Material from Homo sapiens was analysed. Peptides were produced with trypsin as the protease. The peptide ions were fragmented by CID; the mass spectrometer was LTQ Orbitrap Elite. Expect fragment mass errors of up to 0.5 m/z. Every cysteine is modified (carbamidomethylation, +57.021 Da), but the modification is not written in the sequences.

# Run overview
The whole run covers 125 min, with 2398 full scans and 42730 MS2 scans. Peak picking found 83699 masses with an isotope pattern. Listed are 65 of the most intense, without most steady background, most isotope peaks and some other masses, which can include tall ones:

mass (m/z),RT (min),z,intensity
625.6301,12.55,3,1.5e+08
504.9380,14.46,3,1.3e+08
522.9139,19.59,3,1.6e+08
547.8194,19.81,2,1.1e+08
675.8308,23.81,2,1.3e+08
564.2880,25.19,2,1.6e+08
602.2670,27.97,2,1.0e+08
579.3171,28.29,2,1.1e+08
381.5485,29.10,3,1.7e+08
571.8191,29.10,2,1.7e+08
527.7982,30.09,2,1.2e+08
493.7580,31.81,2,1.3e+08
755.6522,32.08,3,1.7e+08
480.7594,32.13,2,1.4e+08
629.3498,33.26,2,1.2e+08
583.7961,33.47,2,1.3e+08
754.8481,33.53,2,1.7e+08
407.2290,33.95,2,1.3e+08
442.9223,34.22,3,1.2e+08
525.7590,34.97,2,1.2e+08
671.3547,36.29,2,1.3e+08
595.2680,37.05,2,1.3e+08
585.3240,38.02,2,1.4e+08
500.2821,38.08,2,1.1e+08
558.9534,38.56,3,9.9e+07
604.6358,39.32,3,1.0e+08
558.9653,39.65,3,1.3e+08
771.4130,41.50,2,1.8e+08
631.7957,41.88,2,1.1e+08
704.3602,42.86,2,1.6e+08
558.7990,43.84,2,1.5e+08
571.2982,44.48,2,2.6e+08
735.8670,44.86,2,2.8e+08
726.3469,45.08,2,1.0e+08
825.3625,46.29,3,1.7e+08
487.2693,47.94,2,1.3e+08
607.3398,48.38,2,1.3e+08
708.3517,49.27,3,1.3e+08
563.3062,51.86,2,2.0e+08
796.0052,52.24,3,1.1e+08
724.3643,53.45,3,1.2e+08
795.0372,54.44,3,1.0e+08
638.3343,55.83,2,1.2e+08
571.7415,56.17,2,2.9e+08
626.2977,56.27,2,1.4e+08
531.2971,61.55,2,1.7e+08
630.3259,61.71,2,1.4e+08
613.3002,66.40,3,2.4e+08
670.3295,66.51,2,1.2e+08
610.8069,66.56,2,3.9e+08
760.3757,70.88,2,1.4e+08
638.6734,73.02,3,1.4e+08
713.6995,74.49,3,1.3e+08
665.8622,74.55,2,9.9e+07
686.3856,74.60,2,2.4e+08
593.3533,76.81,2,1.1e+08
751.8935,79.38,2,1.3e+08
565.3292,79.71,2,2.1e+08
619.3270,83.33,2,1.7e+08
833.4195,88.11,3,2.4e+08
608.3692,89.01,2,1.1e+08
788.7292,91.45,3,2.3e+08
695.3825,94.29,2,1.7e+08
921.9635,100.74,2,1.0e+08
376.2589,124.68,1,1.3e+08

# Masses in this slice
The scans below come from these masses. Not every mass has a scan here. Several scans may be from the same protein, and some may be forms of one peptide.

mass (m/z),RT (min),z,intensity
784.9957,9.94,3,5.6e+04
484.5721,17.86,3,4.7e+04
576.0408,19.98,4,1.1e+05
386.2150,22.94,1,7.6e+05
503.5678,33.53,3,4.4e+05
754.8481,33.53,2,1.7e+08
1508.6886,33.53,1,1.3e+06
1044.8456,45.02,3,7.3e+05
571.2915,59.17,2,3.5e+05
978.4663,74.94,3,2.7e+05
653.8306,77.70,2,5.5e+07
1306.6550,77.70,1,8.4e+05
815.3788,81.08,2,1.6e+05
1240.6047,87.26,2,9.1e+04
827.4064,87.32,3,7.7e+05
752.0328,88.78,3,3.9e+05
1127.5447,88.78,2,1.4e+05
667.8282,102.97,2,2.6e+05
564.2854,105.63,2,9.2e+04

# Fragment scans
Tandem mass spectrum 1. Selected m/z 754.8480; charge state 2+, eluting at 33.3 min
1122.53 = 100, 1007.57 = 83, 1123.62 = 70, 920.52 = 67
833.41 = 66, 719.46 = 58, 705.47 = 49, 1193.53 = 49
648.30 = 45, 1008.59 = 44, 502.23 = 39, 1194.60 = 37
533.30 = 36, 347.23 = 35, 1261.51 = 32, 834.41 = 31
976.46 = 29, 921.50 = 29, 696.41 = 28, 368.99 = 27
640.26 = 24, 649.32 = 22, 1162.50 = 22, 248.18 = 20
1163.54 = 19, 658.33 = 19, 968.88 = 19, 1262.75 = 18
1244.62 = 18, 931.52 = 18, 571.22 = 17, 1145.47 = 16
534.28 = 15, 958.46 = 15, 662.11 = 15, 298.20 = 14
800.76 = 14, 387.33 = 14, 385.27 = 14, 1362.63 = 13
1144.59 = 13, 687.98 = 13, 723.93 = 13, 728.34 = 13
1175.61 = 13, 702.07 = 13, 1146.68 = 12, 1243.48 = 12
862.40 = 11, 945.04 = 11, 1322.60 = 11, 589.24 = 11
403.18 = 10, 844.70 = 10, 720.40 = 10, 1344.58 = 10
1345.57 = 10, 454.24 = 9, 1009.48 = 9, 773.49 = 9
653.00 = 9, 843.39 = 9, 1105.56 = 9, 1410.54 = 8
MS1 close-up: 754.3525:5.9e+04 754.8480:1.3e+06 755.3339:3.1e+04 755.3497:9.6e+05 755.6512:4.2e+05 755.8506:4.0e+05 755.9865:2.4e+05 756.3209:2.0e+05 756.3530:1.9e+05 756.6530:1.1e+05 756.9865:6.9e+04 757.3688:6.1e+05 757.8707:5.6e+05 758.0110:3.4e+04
Candidate: VSEADSSNADWVTK (prob. 99%)
From: Complement factor B (CFB, P00751)
Matched peaks:
248.18,y2
298.20,b3-H2O
347.23,y3
387.33,b4
502.23,b5
533.30,y4
534.28,y4 iso1
571.22,b6-H2O
589.24,b6
648.30,y5
649.32,y5 iso1
658.33,b7-H2O
662.11,y12²⁺
705.47,y13²⁺
719.46,y6
720.40,y6 iso1
833.41,y7
834.41,y7 iso1
843.39,b9-H2O
920.52,y8
921.50,y8 iso1
958.46,b10-H2O
976.46,b10
1007.57,y9
1008.59,y9 iso1
1122.53,y10
1123.62,y10 iso1
1145.47,b11-NH3
1162.50,b11
1163.54,b11 iso1
1193.53,y11
1194.60,y11 iso1
1243.48,b12-H2O
1244.62,b12-NH3
1261.51,b12
1322.60,y12
1344.58,b13-H2O
1362.63,b13

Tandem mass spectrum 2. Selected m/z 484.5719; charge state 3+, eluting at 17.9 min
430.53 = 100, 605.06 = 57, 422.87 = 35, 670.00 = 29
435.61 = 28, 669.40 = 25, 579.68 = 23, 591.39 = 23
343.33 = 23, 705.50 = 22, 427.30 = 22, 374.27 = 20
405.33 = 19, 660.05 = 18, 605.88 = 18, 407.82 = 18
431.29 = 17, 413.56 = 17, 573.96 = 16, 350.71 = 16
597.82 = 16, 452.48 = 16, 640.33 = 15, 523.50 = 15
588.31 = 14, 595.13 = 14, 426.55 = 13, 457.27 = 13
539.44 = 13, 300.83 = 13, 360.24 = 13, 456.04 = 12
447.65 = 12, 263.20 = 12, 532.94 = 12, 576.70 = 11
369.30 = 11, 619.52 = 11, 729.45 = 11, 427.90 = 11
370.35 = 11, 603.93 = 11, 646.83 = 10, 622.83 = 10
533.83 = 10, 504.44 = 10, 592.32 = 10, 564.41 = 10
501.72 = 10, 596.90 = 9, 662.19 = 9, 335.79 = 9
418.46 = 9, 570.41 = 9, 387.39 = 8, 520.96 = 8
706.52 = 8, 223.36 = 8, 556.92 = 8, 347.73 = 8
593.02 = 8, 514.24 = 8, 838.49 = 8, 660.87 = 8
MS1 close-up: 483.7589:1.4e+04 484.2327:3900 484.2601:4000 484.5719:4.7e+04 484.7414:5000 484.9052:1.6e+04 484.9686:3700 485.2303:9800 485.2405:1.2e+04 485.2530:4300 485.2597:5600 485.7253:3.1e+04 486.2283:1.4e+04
Candidate: LKQN[+0.9840]DFNSVEEK (prob. 75%) or LKQNDFN[+0.9840]SVEEK (prob. 10%) or LKQ[+0.9840]NDFNSVEEK (prob. 10%)
The fragments leave the site open.
From: Complement component C7 (C7, P10643)
Matched peaks (top candidate):
300.83,b5²⁺
374.27,b6²⁺
405.33,y3
504.44,y4
591.39,y5
592.32,y5 iso1
670.00,y11²⁺
705.50,y6
706.52,y6 iso1

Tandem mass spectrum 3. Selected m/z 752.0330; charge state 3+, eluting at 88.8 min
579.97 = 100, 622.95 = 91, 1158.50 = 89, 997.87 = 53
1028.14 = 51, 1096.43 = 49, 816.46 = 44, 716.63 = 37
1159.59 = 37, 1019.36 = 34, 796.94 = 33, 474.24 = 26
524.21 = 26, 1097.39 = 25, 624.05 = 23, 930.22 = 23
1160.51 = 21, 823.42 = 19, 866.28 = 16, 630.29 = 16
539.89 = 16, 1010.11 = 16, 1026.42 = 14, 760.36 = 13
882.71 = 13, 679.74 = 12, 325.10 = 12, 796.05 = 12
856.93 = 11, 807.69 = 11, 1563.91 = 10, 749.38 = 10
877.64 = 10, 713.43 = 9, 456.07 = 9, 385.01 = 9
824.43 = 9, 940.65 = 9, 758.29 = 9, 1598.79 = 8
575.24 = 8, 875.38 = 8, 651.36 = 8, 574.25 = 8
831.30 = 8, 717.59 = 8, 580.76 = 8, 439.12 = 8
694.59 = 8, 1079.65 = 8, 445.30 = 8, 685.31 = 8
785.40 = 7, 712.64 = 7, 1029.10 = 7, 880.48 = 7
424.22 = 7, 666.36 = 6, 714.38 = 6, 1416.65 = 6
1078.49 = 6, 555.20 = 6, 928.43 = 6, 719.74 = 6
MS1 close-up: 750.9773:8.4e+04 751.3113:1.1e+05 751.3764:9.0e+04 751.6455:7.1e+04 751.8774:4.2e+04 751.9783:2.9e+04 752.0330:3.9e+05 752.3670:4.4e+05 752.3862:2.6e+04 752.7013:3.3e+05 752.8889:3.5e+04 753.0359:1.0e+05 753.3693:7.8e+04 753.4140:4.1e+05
Candidate: AQPVQVAEGSEPD[-18.0106]GFWEALGGK (prob. 90%)
From: Gelsolin (GSN, P06396)
Matched peaks:
445.30,y5
524.21,b5
539.89,b11-H2O²⁺
574.25,y6
579.97,y11²⁺
666.36,a7
716.63,y14²⁺
760.36,y7
816.46,y16²⁺
823.42,b8
824.43,b8 iso1
856.93,y17-H2O²⁺
866.28,y17²⁺
880.48,b9
930.22,y18²⁺
997.87,b19²⁺
1026.42,b20²⁺
1028.14,y20²⁺
1078.49,b11-H2O
1096.43,b11
1097.39,b11 iso1
1158.50,y11
1159.59,y11 iso1

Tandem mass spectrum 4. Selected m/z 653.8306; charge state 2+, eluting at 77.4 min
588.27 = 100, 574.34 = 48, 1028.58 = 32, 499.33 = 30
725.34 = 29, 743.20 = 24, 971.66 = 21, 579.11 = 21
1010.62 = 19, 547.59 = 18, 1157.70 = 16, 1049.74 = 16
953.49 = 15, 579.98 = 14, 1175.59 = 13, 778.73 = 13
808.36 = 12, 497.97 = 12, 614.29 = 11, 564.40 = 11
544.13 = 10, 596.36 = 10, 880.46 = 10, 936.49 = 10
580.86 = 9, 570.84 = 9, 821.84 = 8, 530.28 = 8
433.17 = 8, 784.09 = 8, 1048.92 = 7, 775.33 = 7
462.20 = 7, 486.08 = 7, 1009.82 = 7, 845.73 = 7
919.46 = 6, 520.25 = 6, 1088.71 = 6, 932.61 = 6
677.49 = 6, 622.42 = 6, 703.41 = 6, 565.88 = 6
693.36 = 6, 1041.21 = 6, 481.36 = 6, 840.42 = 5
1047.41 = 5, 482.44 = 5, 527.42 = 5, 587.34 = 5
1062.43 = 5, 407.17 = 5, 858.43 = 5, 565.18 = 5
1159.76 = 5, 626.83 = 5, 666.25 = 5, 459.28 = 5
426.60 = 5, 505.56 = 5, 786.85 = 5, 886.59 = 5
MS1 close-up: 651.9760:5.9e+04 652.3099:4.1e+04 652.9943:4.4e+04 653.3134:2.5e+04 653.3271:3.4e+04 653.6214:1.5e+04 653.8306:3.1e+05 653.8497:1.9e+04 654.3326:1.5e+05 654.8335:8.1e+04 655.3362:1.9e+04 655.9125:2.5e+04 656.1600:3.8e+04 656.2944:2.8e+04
Candidate: EKLQDEDLGFL (prob. 99%)
From: Complement factor B (CFB, P00751)
Matched peaks:
481.36,b4-H2O
499.33,b4
564.40,y5
588.27,b10²⁺
596.36,b5-H2O
614.29,b5
693.36,y6
725.34,b6-H2O
743.20,b6
808.36,y7
840.42,b7-H2O
858.43,b7
919.46,y8-NH3
936.49,y8
953.49,b8-H2O
971.66,b8
1010.62,b9-H2O
1028.58,b9
1049.74,y9
1157.70,b10-H2O
1159.76,y10-H2O
1175.59,b10

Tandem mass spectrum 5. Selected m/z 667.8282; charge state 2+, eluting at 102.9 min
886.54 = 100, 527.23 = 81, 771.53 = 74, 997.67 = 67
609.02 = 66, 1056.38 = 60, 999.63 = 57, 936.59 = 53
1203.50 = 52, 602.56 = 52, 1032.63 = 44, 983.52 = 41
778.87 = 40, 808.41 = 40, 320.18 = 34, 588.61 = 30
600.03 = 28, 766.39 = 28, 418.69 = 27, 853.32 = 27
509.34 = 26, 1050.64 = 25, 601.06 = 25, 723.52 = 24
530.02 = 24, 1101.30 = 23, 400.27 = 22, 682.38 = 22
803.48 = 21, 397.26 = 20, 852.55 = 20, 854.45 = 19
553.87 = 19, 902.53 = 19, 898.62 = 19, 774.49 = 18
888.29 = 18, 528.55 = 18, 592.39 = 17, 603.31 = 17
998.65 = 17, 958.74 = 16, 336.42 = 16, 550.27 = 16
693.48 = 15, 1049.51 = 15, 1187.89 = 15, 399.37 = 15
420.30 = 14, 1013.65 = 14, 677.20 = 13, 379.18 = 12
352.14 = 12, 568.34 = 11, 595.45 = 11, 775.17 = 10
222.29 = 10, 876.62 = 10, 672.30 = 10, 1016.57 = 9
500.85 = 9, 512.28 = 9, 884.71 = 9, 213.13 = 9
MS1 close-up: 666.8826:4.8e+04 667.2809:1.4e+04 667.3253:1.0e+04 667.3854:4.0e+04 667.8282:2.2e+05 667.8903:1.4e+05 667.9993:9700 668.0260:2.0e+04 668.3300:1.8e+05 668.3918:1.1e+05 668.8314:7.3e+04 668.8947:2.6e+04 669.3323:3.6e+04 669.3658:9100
Relative to scan 4, the neutral mass is about 28.00 Da heavier. Shared peaks include that scan's y6, y7, y8 and y9. Moved by the same mass: that scan's b4 to 527.23, b6 to 771.53, b7 to 886.54, b8 to 999.63, b9 to 1056.38.
Candidate: [+27.9949]-EKLQDEDLGFL (prob. 85%) or anything else (prob. 15%)
From: Complement factor B (CFB, P00751)
Matched peaks:
336.42,y3
399.37,b3
509.34,b4-H2O
527.23,b4
602.56,b10²⁺
693.48,y6
771.53,b6
808.41,y7
886.54,b7
936.59,y8
999.63,b8
1049.51,y9
1056.38,b9
1203.50,b10

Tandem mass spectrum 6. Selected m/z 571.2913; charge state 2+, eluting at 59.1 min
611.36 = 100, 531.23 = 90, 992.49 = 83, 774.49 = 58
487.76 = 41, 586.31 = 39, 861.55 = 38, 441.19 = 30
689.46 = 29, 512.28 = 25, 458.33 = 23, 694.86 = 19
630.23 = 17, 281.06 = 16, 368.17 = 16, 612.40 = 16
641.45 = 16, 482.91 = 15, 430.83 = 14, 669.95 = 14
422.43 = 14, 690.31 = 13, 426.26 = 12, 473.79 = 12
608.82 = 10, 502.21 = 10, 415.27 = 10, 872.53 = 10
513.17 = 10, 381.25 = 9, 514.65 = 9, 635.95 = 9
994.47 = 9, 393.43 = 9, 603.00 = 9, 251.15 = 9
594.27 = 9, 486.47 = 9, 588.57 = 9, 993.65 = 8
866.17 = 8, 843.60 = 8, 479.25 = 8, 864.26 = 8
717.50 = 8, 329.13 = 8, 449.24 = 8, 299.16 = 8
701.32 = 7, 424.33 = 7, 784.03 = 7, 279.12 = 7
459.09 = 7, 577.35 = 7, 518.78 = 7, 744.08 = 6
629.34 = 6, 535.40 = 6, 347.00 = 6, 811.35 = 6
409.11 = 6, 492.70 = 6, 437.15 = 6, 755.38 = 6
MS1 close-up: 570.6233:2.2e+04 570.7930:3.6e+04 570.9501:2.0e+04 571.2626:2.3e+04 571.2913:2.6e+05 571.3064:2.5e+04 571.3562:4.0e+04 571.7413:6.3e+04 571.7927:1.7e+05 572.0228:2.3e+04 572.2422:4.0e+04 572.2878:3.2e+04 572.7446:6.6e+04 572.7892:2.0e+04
Candidate: KALQAVYSMM (prob. 99%)
From: Complement factor B (CFB, P00751)
Matched peaks:
281.06,y2
368.17,y3
424.33,b4-NH3
441.19,b4
512.28,b5
531.23,y4
594.27,b6-NH3
611.36,b6
612.40,b6 iso1
630.23,y5
701.32,y6
774.49,b7
811.35,y7-H2O
861.55,b8
992.49,b9
993.65,b9 iso1

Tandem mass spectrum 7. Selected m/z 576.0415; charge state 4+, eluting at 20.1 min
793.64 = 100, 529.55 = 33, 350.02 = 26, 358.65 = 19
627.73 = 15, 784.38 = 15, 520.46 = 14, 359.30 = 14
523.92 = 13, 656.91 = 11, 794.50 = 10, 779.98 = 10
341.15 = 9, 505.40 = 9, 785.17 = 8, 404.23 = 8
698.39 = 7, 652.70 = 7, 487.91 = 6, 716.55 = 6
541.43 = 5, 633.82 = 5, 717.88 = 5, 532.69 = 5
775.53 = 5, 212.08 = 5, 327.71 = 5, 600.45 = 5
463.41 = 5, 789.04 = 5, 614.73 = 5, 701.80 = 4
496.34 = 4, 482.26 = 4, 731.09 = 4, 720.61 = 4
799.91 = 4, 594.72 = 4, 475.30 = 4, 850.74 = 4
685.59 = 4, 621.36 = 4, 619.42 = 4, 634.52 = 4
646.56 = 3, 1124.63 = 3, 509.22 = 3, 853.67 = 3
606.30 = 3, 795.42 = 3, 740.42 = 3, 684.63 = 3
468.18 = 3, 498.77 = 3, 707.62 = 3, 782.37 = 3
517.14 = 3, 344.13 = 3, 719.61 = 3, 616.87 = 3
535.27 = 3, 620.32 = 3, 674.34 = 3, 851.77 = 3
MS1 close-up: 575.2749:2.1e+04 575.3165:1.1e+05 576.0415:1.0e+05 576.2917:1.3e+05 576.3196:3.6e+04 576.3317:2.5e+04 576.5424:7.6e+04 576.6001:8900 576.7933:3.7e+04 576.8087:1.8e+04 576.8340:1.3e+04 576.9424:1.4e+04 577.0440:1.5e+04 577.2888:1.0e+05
Candidate: FWKDNLQHKDSSVPNTGTAR (prob. 90%)
From: Complement C5 (C5, P01031)
Matched peaks:
358.65,y7²⁺
404.23,y4
505.40,y5
529.55,b13³⁺
616.87,y12²⁺
619.42,y6
656.91,b10²⁺ or y18³⁺
685.59,y13²⁺
716.55,y7
784.38,b13-H2O²⁺
793.64,b13²⁺

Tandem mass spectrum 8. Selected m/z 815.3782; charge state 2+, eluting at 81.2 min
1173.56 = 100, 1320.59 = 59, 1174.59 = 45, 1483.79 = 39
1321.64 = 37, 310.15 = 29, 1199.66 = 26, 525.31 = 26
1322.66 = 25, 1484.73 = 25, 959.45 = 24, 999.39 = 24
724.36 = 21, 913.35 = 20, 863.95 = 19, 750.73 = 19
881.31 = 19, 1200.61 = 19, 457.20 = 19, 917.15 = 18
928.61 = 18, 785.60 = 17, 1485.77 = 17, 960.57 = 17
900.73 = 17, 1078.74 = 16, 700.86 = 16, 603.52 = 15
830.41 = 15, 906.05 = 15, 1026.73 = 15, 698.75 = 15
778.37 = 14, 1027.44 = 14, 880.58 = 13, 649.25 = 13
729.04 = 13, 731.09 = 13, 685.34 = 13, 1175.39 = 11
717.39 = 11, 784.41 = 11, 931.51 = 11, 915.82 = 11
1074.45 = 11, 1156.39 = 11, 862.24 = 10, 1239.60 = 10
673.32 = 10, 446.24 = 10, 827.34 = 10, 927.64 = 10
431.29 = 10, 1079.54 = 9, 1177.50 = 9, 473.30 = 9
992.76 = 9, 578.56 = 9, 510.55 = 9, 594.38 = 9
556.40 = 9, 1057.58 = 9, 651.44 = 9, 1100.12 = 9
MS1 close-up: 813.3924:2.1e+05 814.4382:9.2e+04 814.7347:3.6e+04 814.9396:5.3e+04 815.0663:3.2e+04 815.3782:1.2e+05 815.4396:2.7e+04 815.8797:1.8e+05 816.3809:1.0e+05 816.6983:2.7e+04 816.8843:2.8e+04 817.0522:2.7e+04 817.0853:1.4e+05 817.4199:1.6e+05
Candidate: VKDMENLEDVFYQ (prob. 99%)
From: Complement factor B (CFB, P00751)
Matched peaks:
310.15,y2
446.24,a4
457.20,y3 or b4-NH3
556.40,y4
717.39,b6
830.41,b7
913.35,y7
959.45,b8
960.57,b8 iso1
1027.44,y8
1074.45,b9
1173.56,b10
1174.59,b10 iso1
1320.59,b11
1321.64,b11 iso1
1483.79,b12
1484.73,b12 iso1

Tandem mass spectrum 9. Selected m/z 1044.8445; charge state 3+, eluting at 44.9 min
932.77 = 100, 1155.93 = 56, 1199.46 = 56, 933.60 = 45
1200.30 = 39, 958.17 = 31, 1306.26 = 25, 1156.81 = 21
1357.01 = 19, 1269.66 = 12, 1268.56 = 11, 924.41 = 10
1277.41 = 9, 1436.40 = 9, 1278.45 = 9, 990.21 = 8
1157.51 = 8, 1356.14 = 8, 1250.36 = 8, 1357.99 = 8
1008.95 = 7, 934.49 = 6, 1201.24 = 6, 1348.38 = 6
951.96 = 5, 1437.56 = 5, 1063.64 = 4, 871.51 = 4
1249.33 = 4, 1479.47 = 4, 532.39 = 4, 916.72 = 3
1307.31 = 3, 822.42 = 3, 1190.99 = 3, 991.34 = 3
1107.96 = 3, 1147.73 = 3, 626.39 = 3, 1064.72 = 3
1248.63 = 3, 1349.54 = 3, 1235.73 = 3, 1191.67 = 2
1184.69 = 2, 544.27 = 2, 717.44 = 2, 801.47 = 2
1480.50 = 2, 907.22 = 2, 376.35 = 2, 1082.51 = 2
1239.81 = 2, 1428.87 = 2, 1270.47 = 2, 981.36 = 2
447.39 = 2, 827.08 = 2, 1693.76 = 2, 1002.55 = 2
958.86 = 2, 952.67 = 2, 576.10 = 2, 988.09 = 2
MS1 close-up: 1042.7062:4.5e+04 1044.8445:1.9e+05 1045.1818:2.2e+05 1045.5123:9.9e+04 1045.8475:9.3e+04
Candidate: FLCTGGVSPYADPN[+0.9840]TCRGDSGGPLIVHKR (prob. 50%) or FLCTGGVSPYADPNTCRGDSGGPLIVHKR at M+1 (prob. 35%) or anything else (prob. 15%)
From: Complement factor B (CFB, P00751)
Matched peaks (top candidate):
532.39,y10²⁺
717.44,b7-H2O
822.42,b8
827.08,y15²⁺
924.41,y17-H2O²⁺ or y17-NH3²⁺
932.77,y17²⁺
958.17,y27³⁺
1063.64,y10
1064.72,y10 iso1
1082.51,b10
1155.93,y21²⁺
1184.69,b23²⁺
1199.46,y22²⁺
1235.73,y12
1249.33,y23²⁺
1268.56,b12
1277.41,y24²⁺
1306.26,y25²⁺
1357.01,y26²⁺
1436.40,y27²⁺

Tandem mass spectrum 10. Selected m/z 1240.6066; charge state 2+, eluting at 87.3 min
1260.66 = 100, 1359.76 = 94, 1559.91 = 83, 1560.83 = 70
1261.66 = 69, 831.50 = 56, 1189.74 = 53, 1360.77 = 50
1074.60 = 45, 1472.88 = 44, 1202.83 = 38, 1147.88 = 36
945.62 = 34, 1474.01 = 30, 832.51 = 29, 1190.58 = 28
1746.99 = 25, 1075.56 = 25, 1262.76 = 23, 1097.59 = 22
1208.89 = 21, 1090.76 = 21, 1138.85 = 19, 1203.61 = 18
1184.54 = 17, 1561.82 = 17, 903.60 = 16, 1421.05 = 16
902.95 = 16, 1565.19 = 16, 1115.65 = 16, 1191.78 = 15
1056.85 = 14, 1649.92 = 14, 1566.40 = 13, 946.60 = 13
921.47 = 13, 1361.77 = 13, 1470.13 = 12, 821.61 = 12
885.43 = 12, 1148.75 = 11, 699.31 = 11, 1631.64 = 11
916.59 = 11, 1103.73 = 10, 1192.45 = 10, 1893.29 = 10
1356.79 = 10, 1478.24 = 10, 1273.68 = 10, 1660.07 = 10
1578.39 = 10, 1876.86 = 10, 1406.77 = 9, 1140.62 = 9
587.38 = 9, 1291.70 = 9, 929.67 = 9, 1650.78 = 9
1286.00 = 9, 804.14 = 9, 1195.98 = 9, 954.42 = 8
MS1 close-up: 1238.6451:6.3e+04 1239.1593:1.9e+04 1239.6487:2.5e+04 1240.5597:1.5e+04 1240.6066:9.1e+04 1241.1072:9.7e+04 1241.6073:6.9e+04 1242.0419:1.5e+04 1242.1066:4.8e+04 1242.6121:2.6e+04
Candidate: VSN[+0.9840]GAGTM[+15.9949]SVSLVADENPFAQGALK (prob. 90%)
From: Gelsolin (GSN, P06396)
Matched peaks:
587.38,y6
831.50,y8
832.51,y8 iso1
903.60,b10-H2O
921.47,b10
945.62,y9
946.60,y9 iso1
1074.60,y10
1075.56,y10 iso1
1103.73,b12-H2O
1147.88,y23²⁺
1189.74,y11
1190.58,y11 iso1
1260.66,y12
1261.66,y12 iso1
1273.68,b14-H2O
1291.70,b14
1359.76,y13
1360.77,y13 iso1
1406.77,b15
1472.88,y14
1474.01,y14 iso1
1559.91,y15
1560.83,y15 iso1
1649.92,b17
1650.78,b17 iso1
1746.99,b18
1876.86,b19-NH3

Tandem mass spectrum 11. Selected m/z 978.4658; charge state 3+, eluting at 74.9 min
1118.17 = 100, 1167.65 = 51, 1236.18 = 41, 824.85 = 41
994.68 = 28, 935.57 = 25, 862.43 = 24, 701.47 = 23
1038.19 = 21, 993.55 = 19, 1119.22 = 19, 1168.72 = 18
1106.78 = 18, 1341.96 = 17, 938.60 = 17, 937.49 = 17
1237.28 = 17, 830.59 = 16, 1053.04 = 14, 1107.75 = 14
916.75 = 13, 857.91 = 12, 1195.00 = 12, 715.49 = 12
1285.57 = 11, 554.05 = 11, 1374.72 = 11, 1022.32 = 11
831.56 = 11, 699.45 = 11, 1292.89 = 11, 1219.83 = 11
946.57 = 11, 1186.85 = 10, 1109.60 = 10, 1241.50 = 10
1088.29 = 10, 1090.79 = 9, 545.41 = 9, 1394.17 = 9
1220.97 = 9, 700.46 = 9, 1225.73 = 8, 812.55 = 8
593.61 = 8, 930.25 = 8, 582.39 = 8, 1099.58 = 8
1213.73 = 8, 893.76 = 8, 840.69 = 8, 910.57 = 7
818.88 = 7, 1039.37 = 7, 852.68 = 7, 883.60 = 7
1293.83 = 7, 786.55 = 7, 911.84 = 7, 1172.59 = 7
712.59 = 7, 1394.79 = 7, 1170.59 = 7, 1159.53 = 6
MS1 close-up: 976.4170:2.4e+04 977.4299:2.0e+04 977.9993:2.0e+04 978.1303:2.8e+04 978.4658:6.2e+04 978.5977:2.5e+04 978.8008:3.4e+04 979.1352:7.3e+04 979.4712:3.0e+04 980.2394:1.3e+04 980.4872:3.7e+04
Candidate: EGYLHVCSN[+0.9840]GLCCYLLYERPTLSK (prob. 50%) or anything else (prob. 50%)
From: Biotinidase (BTD, P43251), if the peptide is right
Matched peaks:
545.41,y5
554.05,y9²⁺
582.39,b5-H2O
699.45,b6
701.47,y6
812.55,y7-H2O
824.85,y20³⁺
830.59,y7
831.56,y7 iso1
857.91,b14²⁺
862.43,y21³⁺
916.75,y22³⁺
946.57,b8
993.55,y8
994.68,y16²⁺
1038.19,y17²⁺
1106.78,y9
1107.75,y9 iso1
1118.17,y18²⁺
1167.65,y19²⁺
1195.00,b19²⁺
1219.83,y10
1220.97,y10 iso1
1236.18,y20²⁺
1292.89,y21²⁺

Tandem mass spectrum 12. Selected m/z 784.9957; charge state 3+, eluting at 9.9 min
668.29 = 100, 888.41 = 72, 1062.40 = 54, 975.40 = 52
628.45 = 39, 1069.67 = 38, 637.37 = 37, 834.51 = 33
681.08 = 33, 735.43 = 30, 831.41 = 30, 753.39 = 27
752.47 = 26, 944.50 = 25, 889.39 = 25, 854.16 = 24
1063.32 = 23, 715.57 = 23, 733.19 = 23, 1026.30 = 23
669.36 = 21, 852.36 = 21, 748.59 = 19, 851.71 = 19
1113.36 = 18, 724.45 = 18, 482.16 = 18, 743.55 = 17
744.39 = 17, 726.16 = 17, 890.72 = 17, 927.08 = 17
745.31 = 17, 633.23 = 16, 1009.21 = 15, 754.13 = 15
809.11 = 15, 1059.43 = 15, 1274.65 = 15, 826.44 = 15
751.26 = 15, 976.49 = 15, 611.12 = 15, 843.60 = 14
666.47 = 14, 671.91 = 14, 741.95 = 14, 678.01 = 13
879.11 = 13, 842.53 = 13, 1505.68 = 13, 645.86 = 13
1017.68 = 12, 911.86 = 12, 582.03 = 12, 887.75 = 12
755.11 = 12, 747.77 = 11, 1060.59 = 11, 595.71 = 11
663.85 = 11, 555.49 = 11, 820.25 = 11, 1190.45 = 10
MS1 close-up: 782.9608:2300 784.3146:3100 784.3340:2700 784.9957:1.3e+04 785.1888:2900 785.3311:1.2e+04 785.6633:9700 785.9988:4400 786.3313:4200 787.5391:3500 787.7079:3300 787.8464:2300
Candidate: QSSYGQHGSGSSQSSGYGQ[+0.9840]YGSR (prob. 90%)
From: Filaggrin-2 (FLG2, Q5D862), a common contaminant
Matched peaks:
482.16,y4
595.71,y11²⁺
611.12,y5 or y18³⁺
633.23,b6-H2O
637.37,b13-H2O²⁺
668.29,y6
669.36,y6 iso1
724.45,b15-H2O²⁺
733.19,b15²⁺
831.41,y7
834.51,b17-H2O²⁺
851.71,y17²⁺
888.41,y8
889.39,y8 iso1
944.50,y19²⁺
975.40,y9
976.49,y9 iso1
1062.40,y10
1063.32,y10 iso1
1069.67,y21²⁺
1190.45,y11

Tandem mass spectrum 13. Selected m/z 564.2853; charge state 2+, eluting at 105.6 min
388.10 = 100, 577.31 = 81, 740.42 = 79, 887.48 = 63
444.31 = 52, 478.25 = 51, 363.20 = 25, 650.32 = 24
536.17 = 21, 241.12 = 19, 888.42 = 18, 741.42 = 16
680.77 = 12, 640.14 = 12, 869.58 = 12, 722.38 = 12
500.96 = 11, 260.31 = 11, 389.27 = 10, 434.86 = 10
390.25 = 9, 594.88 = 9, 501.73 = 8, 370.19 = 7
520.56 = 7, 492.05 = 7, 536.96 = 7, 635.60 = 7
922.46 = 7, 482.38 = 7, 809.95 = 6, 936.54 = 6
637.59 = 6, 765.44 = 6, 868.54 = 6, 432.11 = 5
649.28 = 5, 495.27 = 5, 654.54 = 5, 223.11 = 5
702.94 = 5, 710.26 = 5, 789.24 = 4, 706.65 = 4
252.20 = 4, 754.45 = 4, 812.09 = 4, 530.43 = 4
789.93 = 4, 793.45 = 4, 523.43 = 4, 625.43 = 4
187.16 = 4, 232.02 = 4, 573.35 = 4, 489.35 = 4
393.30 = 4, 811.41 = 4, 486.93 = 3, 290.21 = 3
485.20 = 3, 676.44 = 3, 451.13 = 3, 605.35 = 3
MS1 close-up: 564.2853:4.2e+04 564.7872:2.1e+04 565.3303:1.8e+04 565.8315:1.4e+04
Candidate: [+27.9949]-VLFYVDSEK (prob. 85%) or anything else (prob. 15%)
From: Complement component C7 (C7, P10643)
Matched peaks:
223.11,b2-H2O
241.12,b2
363.20,y3
370.19,b3-H2O
388.10,b3
389.27,b3 iso1
444.31,y7²⁺
478.25,y4
500.96,y8²⁺
577.31,y5
650.32,b5
722.38,y6-H2O
740.42,y6
741.42,y6 iso1
765.44,b6
887.48,y7
888.42,y7 iso1

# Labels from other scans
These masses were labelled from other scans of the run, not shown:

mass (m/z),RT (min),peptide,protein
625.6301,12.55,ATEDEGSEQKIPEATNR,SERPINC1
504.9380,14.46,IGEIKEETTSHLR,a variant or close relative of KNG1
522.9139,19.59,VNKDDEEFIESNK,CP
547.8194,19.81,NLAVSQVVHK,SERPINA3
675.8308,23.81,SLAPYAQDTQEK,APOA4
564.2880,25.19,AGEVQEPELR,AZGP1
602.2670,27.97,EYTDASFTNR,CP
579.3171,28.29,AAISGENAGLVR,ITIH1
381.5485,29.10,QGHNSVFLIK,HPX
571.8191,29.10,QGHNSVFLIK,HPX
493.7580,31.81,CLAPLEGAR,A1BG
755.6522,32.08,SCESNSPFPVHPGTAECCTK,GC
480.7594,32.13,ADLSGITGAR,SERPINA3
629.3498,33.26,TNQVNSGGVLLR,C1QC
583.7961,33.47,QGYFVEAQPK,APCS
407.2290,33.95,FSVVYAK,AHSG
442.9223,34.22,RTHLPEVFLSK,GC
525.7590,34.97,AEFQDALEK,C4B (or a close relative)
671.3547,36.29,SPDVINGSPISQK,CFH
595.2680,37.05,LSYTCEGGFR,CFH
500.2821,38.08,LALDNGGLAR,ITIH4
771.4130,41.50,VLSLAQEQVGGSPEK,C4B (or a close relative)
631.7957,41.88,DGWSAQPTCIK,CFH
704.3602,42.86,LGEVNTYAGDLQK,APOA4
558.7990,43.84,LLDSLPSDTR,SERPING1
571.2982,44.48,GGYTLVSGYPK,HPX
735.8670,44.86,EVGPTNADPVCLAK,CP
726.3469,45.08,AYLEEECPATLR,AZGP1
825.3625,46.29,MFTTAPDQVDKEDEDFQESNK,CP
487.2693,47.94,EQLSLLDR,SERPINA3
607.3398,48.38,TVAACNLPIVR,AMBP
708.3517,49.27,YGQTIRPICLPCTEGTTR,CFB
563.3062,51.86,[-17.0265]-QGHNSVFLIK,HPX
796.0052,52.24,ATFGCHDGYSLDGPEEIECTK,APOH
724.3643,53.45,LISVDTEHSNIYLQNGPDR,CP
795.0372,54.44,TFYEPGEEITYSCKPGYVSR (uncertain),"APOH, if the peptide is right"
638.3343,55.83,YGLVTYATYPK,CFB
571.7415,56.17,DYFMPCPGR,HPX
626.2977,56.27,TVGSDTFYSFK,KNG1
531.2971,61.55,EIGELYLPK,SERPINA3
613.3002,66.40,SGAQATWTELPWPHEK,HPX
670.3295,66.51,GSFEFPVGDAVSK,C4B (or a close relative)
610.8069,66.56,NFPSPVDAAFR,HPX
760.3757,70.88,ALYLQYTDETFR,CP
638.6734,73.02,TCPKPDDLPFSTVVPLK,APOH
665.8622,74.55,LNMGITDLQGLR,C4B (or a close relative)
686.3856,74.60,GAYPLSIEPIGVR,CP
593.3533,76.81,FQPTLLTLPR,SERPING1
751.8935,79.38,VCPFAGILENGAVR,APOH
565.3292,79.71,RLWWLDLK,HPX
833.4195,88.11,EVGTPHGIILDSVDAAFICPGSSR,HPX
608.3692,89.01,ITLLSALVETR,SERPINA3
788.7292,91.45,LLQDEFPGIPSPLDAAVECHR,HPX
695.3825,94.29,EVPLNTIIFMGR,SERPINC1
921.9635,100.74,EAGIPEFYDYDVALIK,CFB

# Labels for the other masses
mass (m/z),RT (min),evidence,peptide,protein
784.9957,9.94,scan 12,QSSYGQHGSGSSQSSGYGQ[+0.9840]YGSR,"FLG2, a contaminant"
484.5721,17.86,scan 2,LKQN[+0.9840]DFNSVEEK (site uncertain),C7
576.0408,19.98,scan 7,FWKDNLQHKDSSVPNTGTAR,C5
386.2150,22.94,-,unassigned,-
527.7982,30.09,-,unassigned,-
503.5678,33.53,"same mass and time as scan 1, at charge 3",VSEADSSNADWVTK,CFB
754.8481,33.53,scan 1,VSEADSSNADWVTK,CFB
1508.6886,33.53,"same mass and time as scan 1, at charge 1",VSEADSSNADWVTK,CFB
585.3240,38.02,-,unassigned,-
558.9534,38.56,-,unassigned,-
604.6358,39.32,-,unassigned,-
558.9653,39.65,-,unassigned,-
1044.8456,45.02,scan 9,FLCTGGVSPYADPN[+0.9840]TCRGDSGGPLIVHKR (modification uncertain),CFB
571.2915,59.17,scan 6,KALQAVYSMM,CFB
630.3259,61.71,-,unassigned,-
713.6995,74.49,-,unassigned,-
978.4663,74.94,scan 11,EGYLHVCSN[+0.9840]GLCCYLLYERPTLSK (only a guess),"BTD, if the peptide is right"
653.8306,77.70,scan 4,EKLQDEDLGFL,CFB
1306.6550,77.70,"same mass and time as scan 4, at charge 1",EKLQDEDLGFL,CFB
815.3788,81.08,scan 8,VKDMENLEDVFYQ,CFB
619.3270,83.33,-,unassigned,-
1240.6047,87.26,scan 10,VSN[+0.9840]GAGTM[+15.9949]SVSLVADENPFAQGALK,GSN
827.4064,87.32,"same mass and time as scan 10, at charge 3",VSN[+0.9840]GAGTM[+15.9949]SVSLVADENPFAQGALK,GSN
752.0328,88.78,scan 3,AQPVQVAEGSEPD[-18.0106]GFWEALGGK,GSN
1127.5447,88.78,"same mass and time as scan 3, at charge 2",AQPVQVAEGSEPD[-18.0106]GFWEALGGK,GSN
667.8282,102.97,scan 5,[+27.9949]-EKLQDEDLGFL,CFB
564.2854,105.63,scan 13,[+27.9949]-VLFYVDSEK,C7
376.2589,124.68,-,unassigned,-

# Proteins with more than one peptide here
- Scans 1, 4, 5, 6, 8 and 9: 5 peptides of Complement factor B (CFB, P00751). These scans cover residues 324-337, 357-366, 455-467, 680-708 and 754-764 of its 764 residues.
- Scans 2 and 13: 2 peptides of Complement component C7 (C7, P10643). These scans cover residues 315-335 of its 843 residues.
- Scans 3 and 10: 2 peptides of Gelsolin (GSN, P06396). These scans cover residues 303-327 and 627-648 of its 782 residues.